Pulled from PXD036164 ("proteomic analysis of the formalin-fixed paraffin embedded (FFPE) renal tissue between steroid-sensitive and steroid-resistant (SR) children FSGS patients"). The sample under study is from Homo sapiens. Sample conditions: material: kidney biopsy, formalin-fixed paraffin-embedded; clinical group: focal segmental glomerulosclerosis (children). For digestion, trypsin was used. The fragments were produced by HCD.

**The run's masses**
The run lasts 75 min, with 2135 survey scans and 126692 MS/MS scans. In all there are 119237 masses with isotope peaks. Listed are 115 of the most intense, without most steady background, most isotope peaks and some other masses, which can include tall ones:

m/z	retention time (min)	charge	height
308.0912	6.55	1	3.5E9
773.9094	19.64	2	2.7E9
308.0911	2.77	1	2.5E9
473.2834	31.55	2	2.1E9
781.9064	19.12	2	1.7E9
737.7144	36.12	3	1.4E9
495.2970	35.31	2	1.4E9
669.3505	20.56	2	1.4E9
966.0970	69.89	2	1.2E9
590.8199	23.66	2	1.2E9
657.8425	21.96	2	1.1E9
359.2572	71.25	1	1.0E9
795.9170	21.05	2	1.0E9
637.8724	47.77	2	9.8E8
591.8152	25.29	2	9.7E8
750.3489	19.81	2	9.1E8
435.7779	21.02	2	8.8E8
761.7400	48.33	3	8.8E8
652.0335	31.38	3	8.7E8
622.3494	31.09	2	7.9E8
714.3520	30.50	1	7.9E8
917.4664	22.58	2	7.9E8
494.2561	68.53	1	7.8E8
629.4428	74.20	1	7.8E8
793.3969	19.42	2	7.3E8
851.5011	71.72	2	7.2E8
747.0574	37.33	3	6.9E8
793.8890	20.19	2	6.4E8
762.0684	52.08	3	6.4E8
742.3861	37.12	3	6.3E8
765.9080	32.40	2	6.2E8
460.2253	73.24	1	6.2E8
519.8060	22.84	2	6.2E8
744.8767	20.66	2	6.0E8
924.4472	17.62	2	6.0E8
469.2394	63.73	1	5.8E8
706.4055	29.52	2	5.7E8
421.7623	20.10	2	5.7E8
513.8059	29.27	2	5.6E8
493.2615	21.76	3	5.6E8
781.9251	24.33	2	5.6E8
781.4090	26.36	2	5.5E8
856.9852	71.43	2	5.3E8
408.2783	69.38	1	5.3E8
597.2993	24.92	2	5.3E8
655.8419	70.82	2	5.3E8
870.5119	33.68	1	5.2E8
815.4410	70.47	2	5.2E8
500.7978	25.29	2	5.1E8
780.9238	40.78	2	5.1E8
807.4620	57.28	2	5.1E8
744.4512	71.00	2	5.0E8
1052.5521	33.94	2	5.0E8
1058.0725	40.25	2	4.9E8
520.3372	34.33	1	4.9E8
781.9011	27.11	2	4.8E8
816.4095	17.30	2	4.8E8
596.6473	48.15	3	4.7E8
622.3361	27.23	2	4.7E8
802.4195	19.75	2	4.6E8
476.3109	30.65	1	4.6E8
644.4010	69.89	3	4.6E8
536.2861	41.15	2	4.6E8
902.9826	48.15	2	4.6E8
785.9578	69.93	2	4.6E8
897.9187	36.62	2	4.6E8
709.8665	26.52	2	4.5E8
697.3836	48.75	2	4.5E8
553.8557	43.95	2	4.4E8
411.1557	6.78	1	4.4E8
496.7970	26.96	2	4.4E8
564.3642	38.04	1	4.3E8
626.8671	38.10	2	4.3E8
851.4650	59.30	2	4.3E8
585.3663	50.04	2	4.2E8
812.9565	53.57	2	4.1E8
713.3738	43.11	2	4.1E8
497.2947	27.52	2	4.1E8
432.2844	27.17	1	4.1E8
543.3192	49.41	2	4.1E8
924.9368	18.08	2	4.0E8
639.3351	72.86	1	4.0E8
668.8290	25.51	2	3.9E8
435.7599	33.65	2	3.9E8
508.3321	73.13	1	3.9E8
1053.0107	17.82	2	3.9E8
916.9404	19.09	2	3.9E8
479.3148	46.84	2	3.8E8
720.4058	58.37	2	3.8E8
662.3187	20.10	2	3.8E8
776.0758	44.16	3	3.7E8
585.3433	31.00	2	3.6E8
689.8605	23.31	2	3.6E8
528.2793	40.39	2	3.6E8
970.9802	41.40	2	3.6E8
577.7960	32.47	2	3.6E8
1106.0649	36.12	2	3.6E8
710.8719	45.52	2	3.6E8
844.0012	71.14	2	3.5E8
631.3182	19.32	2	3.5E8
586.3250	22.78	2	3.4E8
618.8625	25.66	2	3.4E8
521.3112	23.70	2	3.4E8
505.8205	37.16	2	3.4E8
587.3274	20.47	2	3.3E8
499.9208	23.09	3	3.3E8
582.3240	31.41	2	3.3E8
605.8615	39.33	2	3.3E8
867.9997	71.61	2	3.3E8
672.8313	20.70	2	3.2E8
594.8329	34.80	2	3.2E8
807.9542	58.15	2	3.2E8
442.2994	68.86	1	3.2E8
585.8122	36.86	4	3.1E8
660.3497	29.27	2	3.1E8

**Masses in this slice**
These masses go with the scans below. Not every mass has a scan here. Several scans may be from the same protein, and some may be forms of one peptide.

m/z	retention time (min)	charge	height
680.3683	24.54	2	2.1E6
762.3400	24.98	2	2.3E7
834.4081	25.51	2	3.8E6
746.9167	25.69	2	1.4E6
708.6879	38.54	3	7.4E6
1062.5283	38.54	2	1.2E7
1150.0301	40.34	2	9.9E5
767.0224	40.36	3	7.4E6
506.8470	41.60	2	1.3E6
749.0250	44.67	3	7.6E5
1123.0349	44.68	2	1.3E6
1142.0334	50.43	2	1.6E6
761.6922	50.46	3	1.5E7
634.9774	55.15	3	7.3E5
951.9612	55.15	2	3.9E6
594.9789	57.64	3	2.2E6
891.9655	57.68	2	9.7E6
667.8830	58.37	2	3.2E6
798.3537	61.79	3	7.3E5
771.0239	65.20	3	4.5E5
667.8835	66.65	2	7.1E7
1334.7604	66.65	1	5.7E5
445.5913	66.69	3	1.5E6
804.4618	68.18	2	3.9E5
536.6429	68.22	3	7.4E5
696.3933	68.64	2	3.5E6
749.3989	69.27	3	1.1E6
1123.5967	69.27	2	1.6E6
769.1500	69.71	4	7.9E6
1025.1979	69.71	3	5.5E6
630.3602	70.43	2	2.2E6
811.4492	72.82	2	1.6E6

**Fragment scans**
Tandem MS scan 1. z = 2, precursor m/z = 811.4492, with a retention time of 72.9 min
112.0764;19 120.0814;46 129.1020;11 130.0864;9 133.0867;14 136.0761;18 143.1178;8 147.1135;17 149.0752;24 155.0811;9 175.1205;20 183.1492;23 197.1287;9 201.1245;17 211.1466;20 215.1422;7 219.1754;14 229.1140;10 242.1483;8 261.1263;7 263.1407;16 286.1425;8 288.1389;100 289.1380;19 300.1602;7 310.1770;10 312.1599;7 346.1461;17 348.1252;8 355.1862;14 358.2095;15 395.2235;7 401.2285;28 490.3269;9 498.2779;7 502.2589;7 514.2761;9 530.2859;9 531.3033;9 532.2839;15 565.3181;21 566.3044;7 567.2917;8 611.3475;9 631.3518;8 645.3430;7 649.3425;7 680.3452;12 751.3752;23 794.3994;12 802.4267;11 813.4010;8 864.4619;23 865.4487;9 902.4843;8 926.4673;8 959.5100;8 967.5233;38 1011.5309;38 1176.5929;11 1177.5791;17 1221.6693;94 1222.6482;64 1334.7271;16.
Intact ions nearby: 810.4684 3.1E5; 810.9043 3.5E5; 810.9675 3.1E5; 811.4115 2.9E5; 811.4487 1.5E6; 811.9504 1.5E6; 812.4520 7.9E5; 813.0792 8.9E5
Peptide call: MK[Formyl]LPIFIADAFTAR - 65%; else [Formyl]-MKLPIFIADAFTAR - 25%
The peaks do not settle the modification site.
Protein: Phenazine biosynthesis-like domain-containing protein (PBLD, P30039)
Identified fragments under the best match: 288.1389: b2; 1221.6693: y11; 120.0814: imm F; 1011.5309: y9; 401.2285: b3; 864.4619: y8; 751.3752: y7; 183.1492: internal LP-CO; 565.3181: y5; 175.1205: y1; 211.1466: internal LP; 1334.7271: y12; 680.3452: y6; 802.4267: prec-H2O++; 611.3475: y11++; 498.2779: b4

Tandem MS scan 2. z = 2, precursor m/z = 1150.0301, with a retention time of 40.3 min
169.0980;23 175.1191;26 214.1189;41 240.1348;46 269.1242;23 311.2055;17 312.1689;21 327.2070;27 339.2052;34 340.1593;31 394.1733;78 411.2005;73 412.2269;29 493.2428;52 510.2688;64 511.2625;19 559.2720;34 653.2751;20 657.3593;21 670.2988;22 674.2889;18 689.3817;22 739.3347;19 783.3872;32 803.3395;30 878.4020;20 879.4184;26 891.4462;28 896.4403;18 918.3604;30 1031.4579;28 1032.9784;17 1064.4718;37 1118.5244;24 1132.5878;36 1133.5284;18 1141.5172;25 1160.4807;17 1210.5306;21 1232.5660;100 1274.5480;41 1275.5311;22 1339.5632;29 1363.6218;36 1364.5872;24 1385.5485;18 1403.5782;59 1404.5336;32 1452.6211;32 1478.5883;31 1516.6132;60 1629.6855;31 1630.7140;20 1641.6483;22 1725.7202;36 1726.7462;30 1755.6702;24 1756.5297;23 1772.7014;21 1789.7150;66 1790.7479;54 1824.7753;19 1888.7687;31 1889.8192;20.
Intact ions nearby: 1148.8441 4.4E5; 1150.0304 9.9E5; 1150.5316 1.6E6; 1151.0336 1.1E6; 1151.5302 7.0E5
Peptide call: GNPAAVC[Carbamidomethyl]LLENELDEDM[Oxidation]HQK - 99%
Protein: Phenazine biosynthesis-like domain-containing protein (PBLD, P30039)
Identified fragments: 394.1733: b5-NH3; 411.2005: b5; 510.2688: b6; 1403.5782: y11; 493.2428: b6-NH3; 240.1348: internal PAA; 1274.5480: y10; 1064.4718: y18++; 339.2052: internal PAAV; 559.2720: y4; 783.3872: b8; 340.1593: b4; 918.3604: y7; 803.3395: y6; 412.2269: y3; 1031.4579: y8; 1141.5172: prec-NH3++; 269.1242: b3; 670.2988: b7; 312.1689: a4; 1210.5306: y10-CH4SO; 653.2751: b7-NH3; 739.3347: y6-CH4SO; 674.2889: y5; 1385.5485: y11-H2O; 1160.4807: y9

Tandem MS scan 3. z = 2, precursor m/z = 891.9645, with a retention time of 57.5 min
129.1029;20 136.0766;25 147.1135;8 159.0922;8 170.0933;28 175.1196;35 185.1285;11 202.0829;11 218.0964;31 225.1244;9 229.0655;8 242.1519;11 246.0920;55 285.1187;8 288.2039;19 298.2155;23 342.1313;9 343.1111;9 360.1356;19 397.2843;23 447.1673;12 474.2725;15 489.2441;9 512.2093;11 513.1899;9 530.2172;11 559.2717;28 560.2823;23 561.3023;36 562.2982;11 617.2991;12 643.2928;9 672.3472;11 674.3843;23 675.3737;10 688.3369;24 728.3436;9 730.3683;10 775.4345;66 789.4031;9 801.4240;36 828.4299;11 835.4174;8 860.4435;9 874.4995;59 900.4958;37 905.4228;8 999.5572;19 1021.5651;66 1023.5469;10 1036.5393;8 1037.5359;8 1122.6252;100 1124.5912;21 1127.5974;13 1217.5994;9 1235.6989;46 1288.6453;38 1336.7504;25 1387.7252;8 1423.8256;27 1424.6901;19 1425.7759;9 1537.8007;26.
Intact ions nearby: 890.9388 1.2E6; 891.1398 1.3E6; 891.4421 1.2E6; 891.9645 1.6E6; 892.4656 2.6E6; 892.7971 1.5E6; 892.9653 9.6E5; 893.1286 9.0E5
Peptide call: NMNSTLTFVTLSGELR - 99%
Protein: Phenazine biosynthesis-like domain-containing protein (PBLD, P30039)
Identified fragments: 1122.6252: y10; 775.4345: y7; 1021.5651: y9; 874.4995: y8; 246.0920: b2; 1235.6989: y11; 561.3023: y5; 175.1196: y1; 218.0964: a2; 1336.7504: y12; 674.3843: y6; 288.2039: y2; 360.1356: b3; 474.2725: y4; 447.1673: b4; 202.0829: internal NS; 343.1111: b3-NH3; 643.2928: b6-H2O; 229.0655: b2-NH3
Looks chimeric with: ALIVVPYAEGVIPDEAK/2 at m/z 892.50, with 147.1135: y1; 185.1285: b2; 298.2155: b3; 397.2843: b4; 559.2717: y5; 1288.6453: y12

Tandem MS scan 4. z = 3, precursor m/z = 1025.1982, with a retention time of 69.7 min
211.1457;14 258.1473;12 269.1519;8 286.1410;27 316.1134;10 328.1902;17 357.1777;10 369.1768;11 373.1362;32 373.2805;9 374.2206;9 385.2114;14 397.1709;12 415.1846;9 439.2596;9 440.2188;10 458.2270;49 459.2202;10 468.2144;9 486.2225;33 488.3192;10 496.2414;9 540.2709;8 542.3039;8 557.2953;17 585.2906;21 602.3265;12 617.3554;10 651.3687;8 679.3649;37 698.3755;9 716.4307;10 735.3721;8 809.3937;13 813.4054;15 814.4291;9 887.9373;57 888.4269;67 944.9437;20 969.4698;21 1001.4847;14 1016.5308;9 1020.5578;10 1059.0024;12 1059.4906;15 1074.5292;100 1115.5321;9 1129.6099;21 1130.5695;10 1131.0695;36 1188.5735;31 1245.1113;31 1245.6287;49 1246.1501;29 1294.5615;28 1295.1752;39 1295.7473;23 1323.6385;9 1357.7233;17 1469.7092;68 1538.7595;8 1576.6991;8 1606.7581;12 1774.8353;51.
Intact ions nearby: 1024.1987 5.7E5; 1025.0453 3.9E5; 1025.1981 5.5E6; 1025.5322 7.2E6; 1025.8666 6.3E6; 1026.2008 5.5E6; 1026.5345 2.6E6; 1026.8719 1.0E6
Peptide call: AEDGIVLDLPLYPAHPQDFHEVEDLIK - 99%
Protein: Phenazine biosynthesis-like domain-containing protein (PBLD, P30039)
Identified fragments: 1074.5292: y18++; 1469.7092: y12; 887.9373: y15++; 458.2270: a5; 1131.0695: y19++; 486.2225: b5; 373.1362: b4; 1188.5735: y20++; 286.1410: internal DGI; 585.2906: b6; 1129.6099: y9; 969.4698: y16++; 557.2953: a6; 813.4054: b8; 385.2114: internal DGIV; 1606.7581: y13; 716.4307: y6; 617.3554: y5; 316.1134: b3; 373.2805: y3; 468.2144: b5-H2O; 698.3755: b7; 415.1846: internal EDGI; 735.3721: y12++

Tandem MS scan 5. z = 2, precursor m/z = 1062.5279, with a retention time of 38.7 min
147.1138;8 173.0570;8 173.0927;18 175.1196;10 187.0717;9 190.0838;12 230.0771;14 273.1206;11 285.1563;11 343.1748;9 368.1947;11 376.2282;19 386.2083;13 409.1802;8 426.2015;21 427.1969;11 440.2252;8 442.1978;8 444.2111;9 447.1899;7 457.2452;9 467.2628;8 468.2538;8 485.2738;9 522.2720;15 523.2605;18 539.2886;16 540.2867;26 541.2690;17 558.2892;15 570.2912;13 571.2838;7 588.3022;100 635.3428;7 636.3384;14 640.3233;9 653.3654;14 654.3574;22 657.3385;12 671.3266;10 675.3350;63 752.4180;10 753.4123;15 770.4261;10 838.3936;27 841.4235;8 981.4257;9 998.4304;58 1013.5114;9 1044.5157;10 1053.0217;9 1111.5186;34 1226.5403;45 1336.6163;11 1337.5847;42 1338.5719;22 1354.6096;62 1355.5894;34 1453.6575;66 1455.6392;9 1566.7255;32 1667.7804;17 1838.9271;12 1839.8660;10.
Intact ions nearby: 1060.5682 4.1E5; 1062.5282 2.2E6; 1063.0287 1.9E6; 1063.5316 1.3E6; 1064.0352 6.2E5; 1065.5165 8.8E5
Peptide call: TAIGNTLVQDIC[Carbamidomethyl]YSPDTQK - 99%
Protein: Phenazine biosynthesis-like domain-containing protein (PBLD, P30039)
Identified fragments: 588.3022: y5; 1453.6575: y12; 675.3350: y6; 1354.6096: y11; 998.4304: y8; 1226.5403: y10; 1337.5847: y11-NH3; 1111.5186: y9; 1566.7255: y13; 838.3936: y7; 540.2867: b6-H2O; 654.3574: b7-NH3; 173.0927: b2; 541.2690: b6-NH3; 1667.7804: y14; 753.4123: b8-NH3; 558.2892: b6; 653.3654: b7-H2O; 570.2912: y5-H2O; 285.1563: internal IGN; 273.1206: internal GNT; 752.4180: b8-H2O; 770.4261: b8; 1013.5114: b10; 457.2452: b5; 147.1138: y1; 442.1978: internal PDTQ

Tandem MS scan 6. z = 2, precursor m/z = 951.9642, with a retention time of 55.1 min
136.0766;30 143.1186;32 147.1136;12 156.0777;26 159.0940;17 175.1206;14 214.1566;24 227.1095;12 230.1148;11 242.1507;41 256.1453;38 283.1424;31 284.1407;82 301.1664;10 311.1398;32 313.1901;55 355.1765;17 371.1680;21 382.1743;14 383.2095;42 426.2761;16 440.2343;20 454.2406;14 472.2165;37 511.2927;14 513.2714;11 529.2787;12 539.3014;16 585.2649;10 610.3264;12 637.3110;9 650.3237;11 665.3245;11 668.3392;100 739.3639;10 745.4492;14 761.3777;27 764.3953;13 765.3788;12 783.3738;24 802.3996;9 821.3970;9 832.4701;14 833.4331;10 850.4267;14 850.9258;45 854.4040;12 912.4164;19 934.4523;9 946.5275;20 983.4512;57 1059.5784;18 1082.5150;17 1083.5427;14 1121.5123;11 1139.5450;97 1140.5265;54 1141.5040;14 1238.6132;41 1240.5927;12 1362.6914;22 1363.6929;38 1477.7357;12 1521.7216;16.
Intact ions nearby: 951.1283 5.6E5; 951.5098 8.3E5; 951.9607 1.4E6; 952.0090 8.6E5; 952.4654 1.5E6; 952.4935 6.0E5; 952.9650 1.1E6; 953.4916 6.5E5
Peptide call: YFAPWVGVAEDPVTGSAH - 99%
Protein: Phenazine biosynthesis-like domain-containing protein (PBLD, P30039)
Identified fragments: 668.3392: y7; 1139.5450: y12; 284.1407: internal PW; 983.4512: y10; 383.2095: internal PWV; 1238.6132: y13; 256.1453: internal PW-CO; 472.2165: y5; 311.1398: b2; 283.1424: a2; 136.0766: imm Y; 761.3777: y15++; 156.0777: y1; 783.3738: y8; 371.1680: y4; 440.2343: internal PWVG; 912.4164: y9; 159.0940: imm W; 1082.5150: y11; 355.1765: internal APW; 1521.7216: y15; 539.3014: internal PWVGV; 382.1743: b3; 227.1095: y2; 650.3237: y7-H2O; 1121.5123: y12-H2O; 513.2714: internal PVTGSA; 821.3970: b7

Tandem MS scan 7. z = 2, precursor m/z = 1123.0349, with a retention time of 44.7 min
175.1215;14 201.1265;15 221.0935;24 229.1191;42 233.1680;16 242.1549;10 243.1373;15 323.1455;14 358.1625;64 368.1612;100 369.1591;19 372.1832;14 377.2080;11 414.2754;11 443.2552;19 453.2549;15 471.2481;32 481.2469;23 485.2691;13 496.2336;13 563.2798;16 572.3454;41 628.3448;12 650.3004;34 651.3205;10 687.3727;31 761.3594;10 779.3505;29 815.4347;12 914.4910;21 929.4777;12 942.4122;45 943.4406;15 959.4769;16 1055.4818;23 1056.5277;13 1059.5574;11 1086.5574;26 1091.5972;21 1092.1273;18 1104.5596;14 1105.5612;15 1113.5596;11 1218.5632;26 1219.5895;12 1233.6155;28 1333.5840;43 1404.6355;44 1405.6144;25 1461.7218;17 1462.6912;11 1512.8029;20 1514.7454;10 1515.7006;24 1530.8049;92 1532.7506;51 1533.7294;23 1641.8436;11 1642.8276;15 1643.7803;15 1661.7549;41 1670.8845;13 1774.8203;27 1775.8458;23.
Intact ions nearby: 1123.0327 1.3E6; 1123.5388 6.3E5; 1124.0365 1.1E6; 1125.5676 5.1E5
Peptide call: VEEILEQADYLYESGETEK - 99%
Protein: Regulator of microtubule dynamics protein 1 (RMDN1, Q96DB5)
Identified fragments: 358.1625: b3; 942.4122: y8; 1404.6355: y12; 1333.5840: y11; 229.1191: b2; 1661.7549: y14; 650.3004: y6; 471.2481: b4; 779.3505: y7; 1774.8203: y15; 1218.5632: y10; 1055.4818: y9; 443.2552: a4; 563.2798: y5; 201.1265: a2; 377.2080: y3

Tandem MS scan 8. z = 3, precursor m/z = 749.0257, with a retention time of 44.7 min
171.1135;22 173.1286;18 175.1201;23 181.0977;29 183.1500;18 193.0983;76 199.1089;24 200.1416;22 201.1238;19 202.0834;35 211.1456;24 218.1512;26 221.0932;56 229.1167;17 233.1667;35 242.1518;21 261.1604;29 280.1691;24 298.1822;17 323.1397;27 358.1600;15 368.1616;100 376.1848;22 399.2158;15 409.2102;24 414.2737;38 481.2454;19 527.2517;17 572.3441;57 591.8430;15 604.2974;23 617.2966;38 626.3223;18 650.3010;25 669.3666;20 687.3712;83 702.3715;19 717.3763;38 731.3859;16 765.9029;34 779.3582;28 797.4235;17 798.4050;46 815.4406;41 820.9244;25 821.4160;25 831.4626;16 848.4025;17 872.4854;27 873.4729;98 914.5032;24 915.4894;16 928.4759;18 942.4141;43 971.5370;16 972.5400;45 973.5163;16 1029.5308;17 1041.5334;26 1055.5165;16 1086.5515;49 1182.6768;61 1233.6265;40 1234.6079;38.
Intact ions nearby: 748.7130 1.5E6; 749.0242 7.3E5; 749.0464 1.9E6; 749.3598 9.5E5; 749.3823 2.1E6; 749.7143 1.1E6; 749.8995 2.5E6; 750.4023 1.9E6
Same neutral mass as scan 7, in a different charge state and at about the same time. Shared peaks include scan 7's b2, b3, y6 and y8.
Peptide call: VEEILEQADYLYESGETEK - 60%; else other - 40%
Protein: Regulator of microtubule dynamics protein 1 (RMDN1, Q96DB5), if the peptide is right
Identified fragments: 942.4141: y8; 650.3010: y6; 201.1238: a2; 229.1167: b2; 358.1600: b3

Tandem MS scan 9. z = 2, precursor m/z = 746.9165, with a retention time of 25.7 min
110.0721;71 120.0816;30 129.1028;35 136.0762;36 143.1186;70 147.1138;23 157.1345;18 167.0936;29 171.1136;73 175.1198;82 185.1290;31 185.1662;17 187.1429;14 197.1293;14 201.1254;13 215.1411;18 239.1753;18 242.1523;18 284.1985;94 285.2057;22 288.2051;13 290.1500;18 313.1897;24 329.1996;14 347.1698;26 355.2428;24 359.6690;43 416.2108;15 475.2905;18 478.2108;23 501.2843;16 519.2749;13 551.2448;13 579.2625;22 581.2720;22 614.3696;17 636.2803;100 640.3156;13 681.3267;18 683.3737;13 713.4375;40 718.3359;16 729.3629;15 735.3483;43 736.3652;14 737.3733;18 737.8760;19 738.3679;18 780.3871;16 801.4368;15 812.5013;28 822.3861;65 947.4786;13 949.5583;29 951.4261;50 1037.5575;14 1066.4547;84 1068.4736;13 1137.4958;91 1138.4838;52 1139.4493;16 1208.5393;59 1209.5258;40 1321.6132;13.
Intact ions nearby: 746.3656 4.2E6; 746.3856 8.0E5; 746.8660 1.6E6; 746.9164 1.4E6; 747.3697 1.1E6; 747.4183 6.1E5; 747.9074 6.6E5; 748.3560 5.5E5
Peptide call: LDDTVHVVIATPGR - 99%
Protein: Probable ATP-dependent RNA helicase DDX6 (DDX6, P26196)
Identified fragments: 175.1198: y1; 110.0721: imm H; 713.4375: y7; 949.5583: y9; 812.5013: y8; 681.3267: b6; 475.2905: y9++; 614.3696: y6; 780.3871: b7; 501.2843: y5; 329.1996: y3; 201.1254: a2

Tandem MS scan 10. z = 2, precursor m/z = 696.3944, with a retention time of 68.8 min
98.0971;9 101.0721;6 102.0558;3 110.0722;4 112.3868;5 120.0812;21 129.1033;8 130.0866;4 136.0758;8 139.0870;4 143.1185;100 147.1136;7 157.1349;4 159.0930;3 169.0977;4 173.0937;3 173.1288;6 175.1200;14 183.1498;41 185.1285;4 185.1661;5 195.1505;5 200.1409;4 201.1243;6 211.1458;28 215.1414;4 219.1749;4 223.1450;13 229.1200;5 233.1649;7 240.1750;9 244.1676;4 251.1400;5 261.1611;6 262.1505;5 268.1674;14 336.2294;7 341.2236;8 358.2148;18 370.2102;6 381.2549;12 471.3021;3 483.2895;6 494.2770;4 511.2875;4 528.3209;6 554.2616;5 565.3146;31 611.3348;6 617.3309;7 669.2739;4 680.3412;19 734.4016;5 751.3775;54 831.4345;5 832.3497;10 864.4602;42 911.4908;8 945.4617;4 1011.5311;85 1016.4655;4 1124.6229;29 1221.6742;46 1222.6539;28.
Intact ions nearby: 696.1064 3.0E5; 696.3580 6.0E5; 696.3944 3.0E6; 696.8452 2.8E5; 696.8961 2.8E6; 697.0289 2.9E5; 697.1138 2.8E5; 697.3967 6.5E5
Peptide call: [Carbamidomethyl]-LPIFIADAFTAR - 80%; else other - 20%
Protein: Phenazine biosynthesis-like domain-containing protein (PBLD, P30039), if the peptide is right
Identified fragments: 143.1185: a1; 1011.5311: y9; 751.3775: y7; 1221.6742: y11; 864.4602: y8; 183.1498: internal PI-CO; 565.3146: y5; 1124.6229: y10; 211.1458: internal PI; 120.0812: imm F; 680.3412: y6; 358.2148: internal PIF; 175.1200: y1; 268.1674: b2; 381.2549: b3; 240.1750: a2; 233.1649: internal IF-CO; 528.3209: b4; 611.3348: y11++; 261.1611: internal IF; 494.2770: y4; 185.1285: internal IA; 157.1349: internal IA-CO; 173.0937: internal TA; 471.3021: internal PIFI

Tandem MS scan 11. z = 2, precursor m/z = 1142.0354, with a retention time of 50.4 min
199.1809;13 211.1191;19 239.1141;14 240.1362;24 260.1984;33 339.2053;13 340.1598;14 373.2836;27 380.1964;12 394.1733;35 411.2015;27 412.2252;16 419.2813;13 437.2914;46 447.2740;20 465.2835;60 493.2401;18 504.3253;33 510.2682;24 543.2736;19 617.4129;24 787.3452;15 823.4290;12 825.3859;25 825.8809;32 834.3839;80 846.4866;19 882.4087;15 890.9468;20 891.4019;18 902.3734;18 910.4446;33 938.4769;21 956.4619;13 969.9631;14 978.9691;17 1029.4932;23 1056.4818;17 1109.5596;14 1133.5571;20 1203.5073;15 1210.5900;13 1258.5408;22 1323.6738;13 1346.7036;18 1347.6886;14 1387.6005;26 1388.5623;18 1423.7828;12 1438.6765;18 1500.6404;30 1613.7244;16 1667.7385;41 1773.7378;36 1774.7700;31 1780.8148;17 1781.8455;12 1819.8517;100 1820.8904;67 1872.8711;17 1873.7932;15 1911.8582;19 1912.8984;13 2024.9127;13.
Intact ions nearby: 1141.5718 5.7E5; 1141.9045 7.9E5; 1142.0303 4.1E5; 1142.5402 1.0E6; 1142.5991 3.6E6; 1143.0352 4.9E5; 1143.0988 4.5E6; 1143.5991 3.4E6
Relative to scan 2, this peptide measures about 15.99 Da lighter. Recurring here: that scan's b4, b5, b6 and y3. Shifted by that mass: scan 2's y4 to 543.2736, y6 to 787.3452, y7 to 902.3734, y10 to 1258.5408, y11 to 1387.6005.
Peptide call: GNPAAVC[Carbamidomethyl]LLENELDEDMHQK - 99%
Protein: Phenazine biosynthesis-like domain-containing protein (PBLD, P30039)
Identified fragments: 394.1733: b5-NH3; 1500.6404: y12; 411.2015: b5; 1387.6005: y11; 510.2682: b6; 240.1362: internal PAA; 1258.5408: y10; 543.2736: y4; 493.2401: b6-NH3; 902.3734: y7; 1056.4818: y18++; 1872.8711: y15; 1613.7244: y13; 412.2252: y3; 787.3452: y6; 340.1598: b4; 339.2053: internal PAAV

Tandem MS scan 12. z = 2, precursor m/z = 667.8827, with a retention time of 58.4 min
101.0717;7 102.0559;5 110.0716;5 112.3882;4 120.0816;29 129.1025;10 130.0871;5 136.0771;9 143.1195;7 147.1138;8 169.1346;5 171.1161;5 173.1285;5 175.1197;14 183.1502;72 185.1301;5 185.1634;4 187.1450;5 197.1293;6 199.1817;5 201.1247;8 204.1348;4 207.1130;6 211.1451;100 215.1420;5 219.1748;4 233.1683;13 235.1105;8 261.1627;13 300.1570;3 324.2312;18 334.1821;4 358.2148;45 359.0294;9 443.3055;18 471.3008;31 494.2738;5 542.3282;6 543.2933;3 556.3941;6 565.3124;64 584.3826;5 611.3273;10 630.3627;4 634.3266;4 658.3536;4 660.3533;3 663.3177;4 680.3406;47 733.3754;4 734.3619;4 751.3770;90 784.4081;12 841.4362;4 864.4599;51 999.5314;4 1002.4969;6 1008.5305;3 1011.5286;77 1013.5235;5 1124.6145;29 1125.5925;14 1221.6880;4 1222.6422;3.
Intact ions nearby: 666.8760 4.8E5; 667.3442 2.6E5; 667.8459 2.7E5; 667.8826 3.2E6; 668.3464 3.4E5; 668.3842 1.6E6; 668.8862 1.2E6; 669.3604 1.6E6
Peptide call: LPIFIADAFTAR - 99%
Protein: Phenazine biosynthesis-like domain-containing protein (PBLD, P30039)
Identified fragments: 211.1451: b2; 751.3770: y7; 1011.5286: y9; 183.1502: a2; 565.3124: y5; 864.4599: y8; 680.3406: y6; 358.2148: internal PIF; 471.3008: b4; 120.0816: imm F; 1124.6145: y10; 443.3055: a4; 324.2312: b3; 175.1197: y1; 261.1627: internal IF; 584.3826: b5; 494.2738: y4; 185.1301: internal IA; 663.3177: y6-NH3; 300.1570: internal IAD

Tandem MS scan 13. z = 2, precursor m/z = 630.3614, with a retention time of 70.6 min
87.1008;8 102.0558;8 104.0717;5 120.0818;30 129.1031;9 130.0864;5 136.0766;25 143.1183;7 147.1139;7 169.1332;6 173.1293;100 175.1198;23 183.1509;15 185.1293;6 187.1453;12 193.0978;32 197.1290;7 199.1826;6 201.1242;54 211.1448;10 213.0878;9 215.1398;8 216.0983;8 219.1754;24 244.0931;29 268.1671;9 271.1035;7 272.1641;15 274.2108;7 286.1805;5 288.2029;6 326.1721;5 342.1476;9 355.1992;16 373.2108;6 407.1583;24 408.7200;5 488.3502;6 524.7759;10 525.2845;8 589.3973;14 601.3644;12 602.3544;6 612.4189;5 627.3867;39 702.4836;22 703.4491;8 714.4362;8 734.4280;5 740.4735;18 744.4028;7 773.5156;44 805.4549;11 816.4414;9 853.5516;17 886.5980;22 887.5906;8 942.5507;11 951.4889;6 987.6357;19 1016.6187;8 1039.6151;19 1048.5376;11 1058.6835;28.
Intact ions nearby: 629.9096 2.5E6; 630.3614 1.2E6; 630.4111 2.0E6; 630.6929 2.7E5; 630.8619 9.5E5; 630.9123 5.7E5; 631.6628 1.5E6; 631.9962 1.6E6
Peptide call: [Formyl]-SGAYLIPLLER - 80%; else other - 20%
Protein: Probable ATP-dependent RNA helicase DDX6 (DDX6, P26196), if the peptide is right
Identified fragments: 627.3867: y5; 244.0931: b3; 136.0766: imm Y; 407.1583: b4; 175.1198: y1; 740.4735: y6; 853.5516: y7; 216.0983: a3; 1016.6187: y8; 102.0558: imm E

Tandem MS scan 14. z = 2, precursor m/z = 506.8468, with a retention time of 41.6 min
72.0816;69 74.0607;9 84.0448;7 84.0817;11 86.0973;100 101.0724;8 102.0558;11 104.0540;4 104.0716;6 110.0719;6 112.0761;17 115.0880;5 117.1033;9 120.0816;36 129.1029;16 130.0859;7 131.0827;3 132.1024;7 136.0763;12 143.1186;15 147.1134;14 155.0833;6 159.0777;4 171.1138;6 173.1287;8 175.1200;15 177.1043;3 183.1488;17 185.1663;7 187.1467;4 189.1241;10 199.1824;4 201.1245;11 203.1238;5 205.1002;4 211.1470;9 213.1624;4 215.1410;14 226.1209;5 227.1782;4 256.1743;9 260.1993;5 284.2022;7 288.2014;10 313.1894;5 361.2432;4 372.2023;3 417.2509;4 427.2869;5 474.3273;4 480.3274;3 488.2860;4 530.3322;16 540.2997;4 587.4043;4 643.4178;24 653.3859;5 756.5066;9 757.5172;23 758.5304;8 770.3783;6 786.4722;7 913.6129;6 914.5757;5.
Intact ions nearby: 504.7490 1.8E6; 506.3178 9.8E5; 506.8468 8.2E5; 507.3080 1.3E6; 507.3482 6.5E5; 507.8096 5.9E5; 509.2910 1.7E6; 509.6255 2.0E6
Peptide call: VK[Formyl]GLILTLK - 60%; else [Formyl]-VKGLILTLK - 10%; else other - 30%
The peaks do not settle the modification site.
Protein: Phenazine biosynthesis-like domain-containing protein (PBLD, P30039), if the peptide is right
Identified fragments under the best match: 86.0973: imm L/I; 72.0816: imm V; 757.5172: y7; 129.1029: y1-H2O; 147.1134: y1; 84.0817: imm K-NH3; 74.0607: imm T; 130.0859: y1-NH3; 913.6129: y8; 313.1894: b3; 260.1993: y2; 361.2432: y3; 587.4043: y5; 474.3273: y4

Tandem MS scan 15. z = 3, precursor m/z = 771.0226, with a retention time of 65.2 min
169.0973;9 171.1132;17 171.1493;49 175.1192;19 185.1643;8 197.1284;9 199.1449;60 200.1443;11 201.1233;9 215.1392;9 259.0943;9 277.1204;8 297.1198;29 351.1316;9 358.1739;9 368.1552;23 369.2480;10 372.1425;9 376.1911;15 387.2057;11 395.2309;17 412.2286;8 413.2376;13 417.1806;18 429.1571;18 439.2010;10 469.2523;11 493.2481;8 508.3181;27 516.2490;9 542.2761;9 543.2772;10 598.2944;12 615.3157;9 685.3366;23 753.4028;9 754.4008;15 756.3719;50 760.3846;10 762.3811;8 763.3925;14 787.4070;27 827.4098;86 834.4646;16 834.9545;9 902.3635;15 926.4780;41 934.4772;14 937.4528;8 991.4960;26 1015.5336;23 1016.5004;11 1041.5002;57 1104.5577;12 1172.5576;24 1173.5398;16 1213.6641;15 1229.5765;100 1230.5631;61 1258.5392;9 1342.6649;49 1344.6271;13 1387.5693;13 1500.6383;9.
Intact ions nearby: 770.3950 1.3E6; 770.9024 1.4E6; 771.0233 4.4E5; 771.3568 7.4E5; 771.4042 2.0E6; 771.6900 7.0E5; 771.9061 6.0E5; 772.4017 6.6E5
Peptide call: [Formyl]-GNPAAVC[Carbamidomethyl]LLENELDEDMHQK - 40%; else other - 60%
Protein: Phenazine biosynthesis-like domain-containing protein (PBLD, P30039), if the peptide is right
Identified fragments: 297.1198: b3; 368.1552: b4; 902.3635: y7; 1387.5693: y11; 543.2772: y4; 439.2010: b5; 1258.5392: y10; 1500.6383: y12; 351.1316: b4-NH3; 412.2286: y3

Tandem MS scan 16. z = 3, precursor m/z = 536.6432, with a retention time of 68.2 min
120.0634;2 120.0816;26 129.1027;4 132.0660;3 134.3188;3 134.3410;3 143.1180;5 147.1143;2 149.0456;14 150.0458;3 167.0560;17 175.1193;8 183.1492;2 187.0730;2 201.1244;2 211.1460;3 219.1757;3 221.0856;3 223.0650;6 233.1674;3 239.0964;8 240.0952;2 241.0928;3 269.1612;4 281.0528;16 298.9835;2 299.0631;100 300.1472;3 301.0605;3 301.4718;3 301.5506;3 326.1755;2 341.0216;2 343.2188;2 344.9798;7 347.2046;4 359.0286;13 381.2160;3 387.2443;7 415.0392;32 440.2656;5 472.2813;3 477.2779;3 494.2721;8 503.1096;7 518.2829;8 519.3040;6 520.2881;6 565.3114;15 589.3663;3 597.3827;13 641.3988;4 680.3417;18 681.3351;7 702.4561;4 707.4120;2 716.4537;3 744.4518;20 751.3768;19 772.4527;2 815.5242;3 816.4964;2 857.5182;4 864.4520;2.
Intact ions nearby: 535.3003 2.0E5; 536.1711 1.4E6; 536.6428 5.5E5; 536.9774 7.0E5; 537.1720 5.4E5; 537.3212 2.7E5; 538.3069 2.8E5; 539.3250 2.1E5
Compared with scan 12, this peptide measures about 273.16 Da heavier. Shared peaks include that scan's y1, y4, y5, y6, y7 and y8. Moved by the same mass: scan 12's b3 to 597.3827 (b5 here), b4 to 744.4518 (b6 here).
Peptide call: MK[Methyl]LPIFIADAFTAR - 85%; else other - 15%
Protein: Phenazine biosynthesis-like domain-containing protein (PBLD, P30039)
Identified fragments: 120.0816: imm F; 744.4518: b6; 751.3768: y7; 680.3417: y6; 565.3114: y5; 597.3827: b5; 175.1193: y1; 494.2721: y4; 387.2443: b3; 347.2046: y3; 716.4537: a6; 864.4520: y8

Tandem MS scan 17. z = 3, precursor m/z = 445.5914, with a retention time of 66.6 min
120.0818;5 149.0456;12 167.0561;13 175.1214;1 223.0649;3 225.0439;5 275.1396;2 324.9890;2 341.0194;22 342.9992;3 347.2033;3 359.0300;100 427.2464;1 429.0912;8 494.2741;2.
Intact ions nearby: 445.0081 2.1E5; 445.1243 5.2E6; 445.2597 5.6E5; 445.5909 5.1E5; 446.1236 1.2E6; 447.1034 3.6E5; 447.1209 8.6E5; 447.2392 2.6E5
Against scan 16, this peptide measures about 273.16 Da lighter. The peaks in common include scan 16's y1, y3 and y4.
Peptide call: LPIFIADAFTAR - 90%
Protein: Phenazine biosynthesis-like domain-containing protein (PBLD, P30039)
Identified fragments: 120.0818: imm F; 347.2033: y3; 494.2741: y4; 175.1214: y1

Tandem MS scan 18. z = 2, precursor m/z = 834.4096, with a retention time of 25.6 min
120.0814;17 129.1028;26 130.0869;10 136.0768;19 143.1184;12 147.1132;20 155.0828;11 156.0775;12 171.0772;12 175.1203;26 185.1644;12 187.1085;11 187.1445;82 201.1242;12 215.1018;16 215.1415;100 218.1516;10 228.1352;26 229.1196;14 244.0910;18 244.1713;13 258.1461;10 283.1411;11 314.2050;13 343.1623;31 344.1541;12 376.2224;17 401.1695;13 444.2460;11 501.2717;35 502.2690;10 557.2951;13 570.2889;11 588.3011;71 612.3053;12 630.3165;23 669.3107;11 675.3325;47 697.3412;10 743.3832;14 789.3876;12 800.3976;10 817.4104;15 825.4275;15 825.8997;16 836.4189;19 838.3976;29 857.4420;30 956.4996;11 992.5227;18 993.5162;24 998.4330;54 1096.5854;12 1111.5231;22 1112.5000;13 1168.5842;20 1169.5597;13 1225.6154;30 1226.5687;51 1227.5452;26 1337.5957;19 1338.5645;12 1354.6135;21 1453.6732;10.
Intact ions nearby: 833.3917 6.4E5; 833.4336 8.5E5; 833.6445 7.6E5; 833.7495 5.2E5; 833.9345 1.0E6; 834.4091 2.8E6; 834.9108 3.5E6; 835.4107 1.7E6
Against scan 5, this peptide measures about 456.24 Da lighter. The peaks in common include that scan's y1, y5, y6, y7, y8, y9, y11 and y12.
Peptide call: TLVQDIC[Carbamidomethyl]YSPDTQK - 99%
Protein: Phenazine biosynthesis-like domain-containing protein (PBLD, P30039)
Identified fragments: 215.1415: b2; 187.1445: a2; 588.3011: y5; 998.4330: y8; 675.3325: y6; 343.1623: internal VQD; 838.3976: y7; 129.1028: y1-H2O; 228.1352: internal VQ; 1111.5231: y9; 1354.6135: y11; 147.1132: y1; 1337.5957: y11-NH3; 136.0768: imm Y; 376.2224: y3; 825.8997: prec-NH3++; 229.1196: internal DI; 557.2951: b5; 314.2050: b3; 401.1695: internal SPDT; 201.1242: internal DI-CO; 570.2889: y5-H2O; 1453.6732: y12; 258.1461: y2-NH3; 130.0869: y1-NH3

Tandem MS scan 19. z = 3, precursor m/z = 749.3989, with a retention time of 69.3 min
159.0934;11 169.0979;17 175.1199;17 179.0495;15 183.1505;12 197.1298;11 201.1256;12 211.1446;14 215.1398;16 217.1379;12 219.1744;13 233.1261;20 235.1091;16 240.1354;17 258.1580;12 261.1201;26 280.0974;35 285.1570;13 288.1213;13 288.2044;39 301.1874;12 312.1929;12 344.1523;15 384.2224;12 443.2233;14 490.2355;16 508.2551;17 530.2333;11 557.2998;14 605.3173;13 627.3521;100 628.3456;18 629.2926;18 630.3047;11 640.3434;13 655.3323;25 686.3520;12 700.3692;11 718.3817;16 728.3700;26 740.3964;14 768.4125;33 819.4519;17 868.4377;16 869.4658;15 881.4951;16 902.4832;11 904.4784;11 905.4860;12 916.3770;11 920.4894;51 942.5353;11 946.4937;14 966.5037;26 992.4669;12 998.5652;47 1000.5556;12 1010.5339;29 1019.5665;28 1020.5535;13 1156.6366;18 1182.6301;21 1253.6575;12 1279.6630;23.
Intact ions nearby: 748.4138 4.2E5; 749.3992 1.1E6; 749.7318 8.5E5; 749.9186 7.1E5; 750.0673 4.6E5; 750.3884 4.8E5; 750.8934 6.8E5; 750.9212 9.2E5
Peptide call: WVDEVVPAAPYVTTLETLDK - 90%
Protein: Ethanolamine-phosphate cytidylyltransferase (PCYT2, Q99447)
Identified fragments: 920.4894: y8; 1019.5665: y9; 728.3700: b6; 1279.6630: y11; 1182.6301: y10; 629.2926: b5; 819.4519: y7; 240.1354: internal PAA; 640.3434: y11++; 605.3173: y5; 258.1580: a2; 530.2333: b4; 902.4832: y8-H2O; 700.3692: a6; 159.0934: imm W

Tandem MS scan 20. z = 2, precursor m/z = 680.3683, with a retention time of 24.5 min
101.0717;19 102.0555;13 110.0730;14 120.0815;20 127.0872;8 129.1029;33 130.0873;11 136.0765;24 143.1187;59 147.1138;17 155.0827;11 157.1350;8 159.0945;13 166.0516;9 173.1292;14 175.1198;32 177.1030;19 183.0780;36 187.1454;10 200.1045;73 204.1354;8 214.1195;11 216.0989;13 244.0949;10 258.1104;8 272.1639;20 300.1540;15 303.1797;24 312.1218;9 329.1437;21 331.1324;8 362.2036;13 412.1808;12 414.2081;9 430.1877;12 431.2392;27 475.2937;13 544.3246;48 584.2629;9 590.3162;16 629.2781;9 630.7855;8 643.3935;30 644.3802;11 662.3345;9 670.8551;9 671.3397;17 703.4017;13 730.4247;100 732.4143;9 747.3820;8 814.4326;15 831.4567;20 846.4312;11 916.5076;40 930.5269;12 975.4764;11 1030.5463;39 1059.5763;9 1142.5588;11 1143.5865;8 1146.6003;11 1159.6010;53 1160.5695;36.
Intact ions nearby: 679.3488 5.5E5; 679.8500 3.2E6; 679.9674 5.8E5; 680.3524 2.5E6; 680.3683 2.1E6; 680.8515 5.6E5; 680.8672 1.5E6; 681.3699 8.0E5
Peptide call: VNDTVQIDLGTGK - 99%
Protein: Small ribosomal subunit protein eS4, Y isoform 1 (RPS4Y1, P22090) (or a close relative)
Identified fragments: 129.1029: y1-H2O; 329.1437: b3; 831.4567: y8; 101.0717: imm Q; 147.1138: y1; 590.3162: y6; 814.4326: y8-NH3; 703.4017: y7; 475.2937: y5; 362.2036: y4; 930.5269: y9; 412.1808: b4-H2O; 430.1877: b4; 214.1195: b2; 130.0873: y1-NH3; 1146.6003: y11; 312.1218: b3-NH3; 204.1354: y2

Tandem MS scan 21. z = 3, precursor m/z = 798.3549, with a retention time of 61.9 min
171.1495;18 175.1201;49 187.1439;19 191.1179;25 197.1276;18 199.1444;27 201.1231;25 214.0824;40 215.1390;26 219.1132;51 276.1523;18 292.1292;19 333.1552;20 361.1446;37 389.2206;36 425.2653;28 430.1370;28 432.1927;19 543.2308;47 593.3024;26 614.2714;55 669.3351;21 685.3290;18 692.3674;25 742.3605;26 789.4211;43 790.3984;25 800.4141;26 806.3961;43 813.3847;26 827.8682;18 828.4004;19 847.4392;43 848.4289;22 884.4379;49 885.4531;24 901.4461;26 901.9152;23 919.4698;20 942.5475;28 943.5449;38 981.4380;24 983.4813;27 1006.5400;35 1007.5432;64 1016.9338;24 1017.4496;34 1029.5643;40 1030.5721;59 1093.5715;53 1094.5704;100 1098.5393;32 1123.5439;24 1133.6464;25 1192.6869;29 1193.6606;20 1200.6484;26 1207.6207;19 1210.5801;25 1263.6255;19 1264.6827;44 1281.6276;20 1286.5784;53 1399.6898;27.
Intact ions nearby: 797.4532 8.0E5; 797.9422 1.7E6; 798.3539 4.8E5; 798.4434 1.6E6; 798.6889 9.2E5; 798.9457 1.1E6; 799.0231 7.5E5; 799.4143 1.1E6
Peptide call: [Formyl]-NAFAC[Carbamidomethyl]FDEEASGFIHEDHLR - 90%
Protein: Myosin regulatory light polypeptide 9 (MYL9, P24844)
Identified fragments: 175.1201: y1; 806.3961: y6; 214.0824: b2; 361.1446: b3; 425.2653: y3; 901.4461: y7-H2O; 1210.5801: y10; 981.4380: y16++; 1016.9338: y17++; 1123.5439: y9; 669.3351: y5; 333.1552: a3; 919.4698: y7; 1281.6276: y11; 432.1927: b4; 292.1292: internal SGF; 1263.6255: y11-H2O; 827.8682: y14++

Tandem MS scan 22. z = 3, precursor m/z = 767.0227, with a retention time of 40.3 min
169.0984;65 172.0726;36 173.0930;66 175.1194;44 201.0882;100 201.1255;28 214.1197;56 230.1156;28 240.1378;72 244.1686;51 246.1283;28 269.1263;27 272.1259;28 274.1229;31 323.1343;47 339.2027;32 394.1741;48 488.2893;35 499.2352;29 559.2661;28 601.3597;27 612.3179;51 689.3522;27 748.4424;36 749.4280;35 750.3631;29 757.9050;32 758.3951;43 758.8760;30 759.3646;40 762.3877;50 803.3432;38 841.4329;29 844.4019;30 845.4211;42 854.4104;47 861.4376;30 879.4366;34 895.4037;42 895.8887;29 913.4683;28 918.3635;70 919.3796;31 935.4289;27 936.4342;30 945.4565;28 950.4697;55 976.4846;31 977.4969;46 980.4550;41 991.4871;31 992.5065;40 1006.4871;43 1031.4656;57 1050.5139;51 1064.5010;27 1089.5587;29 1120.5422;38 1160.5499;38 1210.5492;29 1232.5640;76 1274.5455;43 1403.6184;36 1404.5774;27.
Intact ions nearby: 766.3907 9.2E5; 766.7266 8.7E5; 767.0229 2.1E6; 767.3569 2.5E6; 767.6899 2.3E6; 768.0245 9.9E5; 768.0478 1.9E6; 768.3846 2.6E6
Same neutral mass as scan 2, at another charge and at about the same time. The peaks in common include that scan's b3, y4, y6, y7, y8 and y10.
Peptide call: GNPAAVC[Carbamidomethyl]LLENELDEDM[Oxidation]HQK - 90%
Protein: Phenazine biosynthesis-like domain-containing protein (PBLD, P30039)
Identified fragments: 240.1378: internal PAA; 918.3635: y7; 1031.4656: y8; 394.1741: b5-NH3; 323.1343: b4-NH3; 1274.5455: y10; 895.4037: y14++; 980.4550: y16++; 803.3432: y6; 172.0726: b2; 879.4366: b9-NH3; 936.4342: y15-NH3++; 499.2352: internal PAAVC[Carbamidomethyl]; 1210.5492: y10-CH4SO; 559.2661: y4; 1064.5010: y18++; 269.1263: b3

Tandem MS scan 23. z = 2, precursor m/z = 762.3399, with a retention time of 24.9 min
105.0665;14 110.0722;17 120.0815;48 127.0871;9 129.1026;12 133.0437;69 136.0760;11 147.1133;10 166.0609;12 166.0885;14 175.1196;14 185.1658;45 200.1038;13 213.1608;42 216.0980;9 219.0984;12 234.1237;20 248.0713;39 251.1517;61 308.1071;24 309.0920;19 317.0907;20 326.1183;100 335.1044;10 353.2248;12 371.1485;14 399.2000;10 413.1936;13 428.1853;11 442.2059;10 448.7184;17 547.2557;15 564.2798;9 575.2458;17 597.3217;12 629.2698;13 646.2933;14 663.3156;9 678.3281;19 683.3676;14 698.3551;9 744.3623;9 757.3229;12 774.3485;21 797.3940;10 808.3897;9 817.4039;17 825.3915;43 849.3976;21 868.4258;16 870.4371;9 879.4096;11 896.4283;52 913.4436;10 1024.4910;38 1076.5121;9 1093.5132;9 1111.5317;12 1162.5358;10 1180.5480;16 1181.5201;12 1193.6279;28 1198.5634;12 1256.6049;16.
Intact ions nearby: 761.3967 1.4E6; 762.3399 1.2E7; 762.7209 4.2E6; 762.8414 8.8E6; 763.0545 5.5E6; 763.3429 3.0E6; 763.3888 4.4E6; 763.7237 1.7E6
Peptide call: LHPTDNFAQSSC[Carbamidomethyl]F - 99%
Protein: Phenazine biosynthesis-like domain-containing protein (PBLD, P30039)
Identified fragments: 326.1183: y2; 133.0437: imm C(cam); 251.1517: b2; 896.4283: b8; 120.0815: imm F; 825.3915: b7; 248.0713: internal SC[Carbamidomethyl]; 1024.4910: b9; 308.1071: y2-H2O; 317.0907: internal SSC[Carbamidomethyl]-H2O; 678.3281: b6; 110.0722: imm H; 575.2458: internal PTDNF; 448.7184: b8++; 1180.5480: b11-H2O; 547.2557: b10-H2O++; 166.0885: y1; 413.1936: b7++; 200.1038: internal AQ; 1111.5317: b10; 1198.5634: b11; 1181.5201: b11-NH3; 879.4096: b8-NH3; 335.1044: internal SSC[Carbamidomethyl]; 797.3940: a7; 216.0980: internal QS; 564.2798: b5; 1093.5132: b10-H2O

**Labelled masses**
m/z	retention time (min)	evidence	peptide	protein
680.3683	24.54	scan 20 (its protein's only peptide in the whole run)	VNDTVQIDLGTGK	RPS4Y1 (or a close relative) (rests on one peptide)
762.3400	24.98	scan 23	LHPTDNFAQSSC[Carbamidomethyl]F	PBLD
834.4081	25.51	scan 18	TLVQDIC[Carbamidomethyl]YSPDTQK	PBLD
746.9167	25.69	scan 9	LDDTVHVVIATPGR	DDX6
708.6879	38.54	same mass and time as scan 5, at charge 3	TAIGNTLVQDIC[Carbamidomethyl]YSPDTQK	PBLD
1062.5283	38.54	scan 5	TAIGNTLVQDIC[Carbamidomethyl]YSPDTQK	PBLD
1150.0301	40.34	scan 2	GNPAAVC[Carbamidomethyl]LLENELDEDM[Oxidation]HQK	PBLD
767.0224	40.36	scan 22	GNPAAVC[Carbamidomethyl]LLENELDEDM[Oxidation]HQK	PBLD
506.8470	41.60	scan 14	VK[Formyl]GLILTLK (uncertain)	PBLD, if the peptide is right
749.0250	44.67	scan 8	VEEILEQADYLYESGETEK (uncertain)	RMDN1, if the peptide is right
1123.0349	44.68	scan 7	VEEILEQADYLYESGETEK	RMDN1
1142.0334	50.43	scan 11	GNPAAVC[Carbamidomethyl]LLENELDEDMHQK	PBLD
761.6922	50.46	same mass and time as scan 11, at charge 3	GNPAAVC[Carbamidomethyl]LLENELDEDMHQK	PBLD
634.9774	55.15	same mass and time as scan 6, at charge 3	YFAPWVGVAEDPVTGSAH	PBLD
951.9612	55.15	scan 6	YFAPWVGVAEDPVTGSAH	PBLD
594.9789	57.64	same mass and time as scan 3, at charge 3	NMNSTLTFVTLSGELR	PBLD
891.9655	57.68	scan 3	NMNSTLTFVTLSGELR	PBLD
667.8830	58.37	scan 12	LPIFIADAFTAR	PBLD
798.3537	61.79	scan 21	[Formyl]-NAFAC[Carbamidomethyl]FDEEASGFIHEDHLR	MYL9
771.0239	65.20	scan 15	[Formyl]-GNPAAVC[Carbamidomethyl]LLENELDEDMHQK (only a guess)	PBLD, if the peptide is right
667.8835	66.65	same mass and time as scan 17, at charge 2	LPIFIADAFTAR	PBLD
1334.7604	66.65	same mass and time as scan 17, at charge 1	LPIFIADAFTAR	PBLD
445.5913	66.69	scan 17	LPIFIADAFTAR	PBLD
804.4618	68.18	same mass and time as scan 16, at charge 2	MK[Methyl]LPIFIADAFTAR	PBLD
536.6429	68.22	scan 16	MK[Methyl]LPIFIADAFTAR	PBLD
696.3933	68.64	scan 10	[Carbamidomethyl]-LPIFIADAFTAR (uncertain)	PBLD, if the peptide is right
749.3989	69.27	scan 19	WVDEVVPAAPYVTTLETLDK	PCYT2
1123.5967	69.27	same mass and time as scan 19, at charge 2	WVDEVVPAAPYVTTLETLDK	PCYT2
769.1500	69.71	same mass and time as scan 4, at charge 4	AEDGIVLDLPLYPAHPQDFHEVEDLIK	PBLD
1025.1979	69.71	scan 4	AEDGIVLDLPLYPAHPQDFHEVEDLIK	PBLD
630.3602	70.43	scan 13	[Formyl]-SGAYLIPLLER (uncertain)	DDX6, if the peptide is right
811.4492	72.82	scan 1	MK[Formyl]LPIFIADAFTAR (site uncertain)	PBLD

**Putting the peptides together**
- Scans 1, 2, 3, 4, 5, 6, 11, 12, 16, 17, 18, 22 and 23: 9 peptides of Phenazine biosynthesis-like domain-containing protein (PBLD, P30039). These scans cover residues 1-14, 18-37, 53-65, 96-111, 115-160 and 217-234 of its 288 residues. Scans 10, 14 and 15 may belong here too.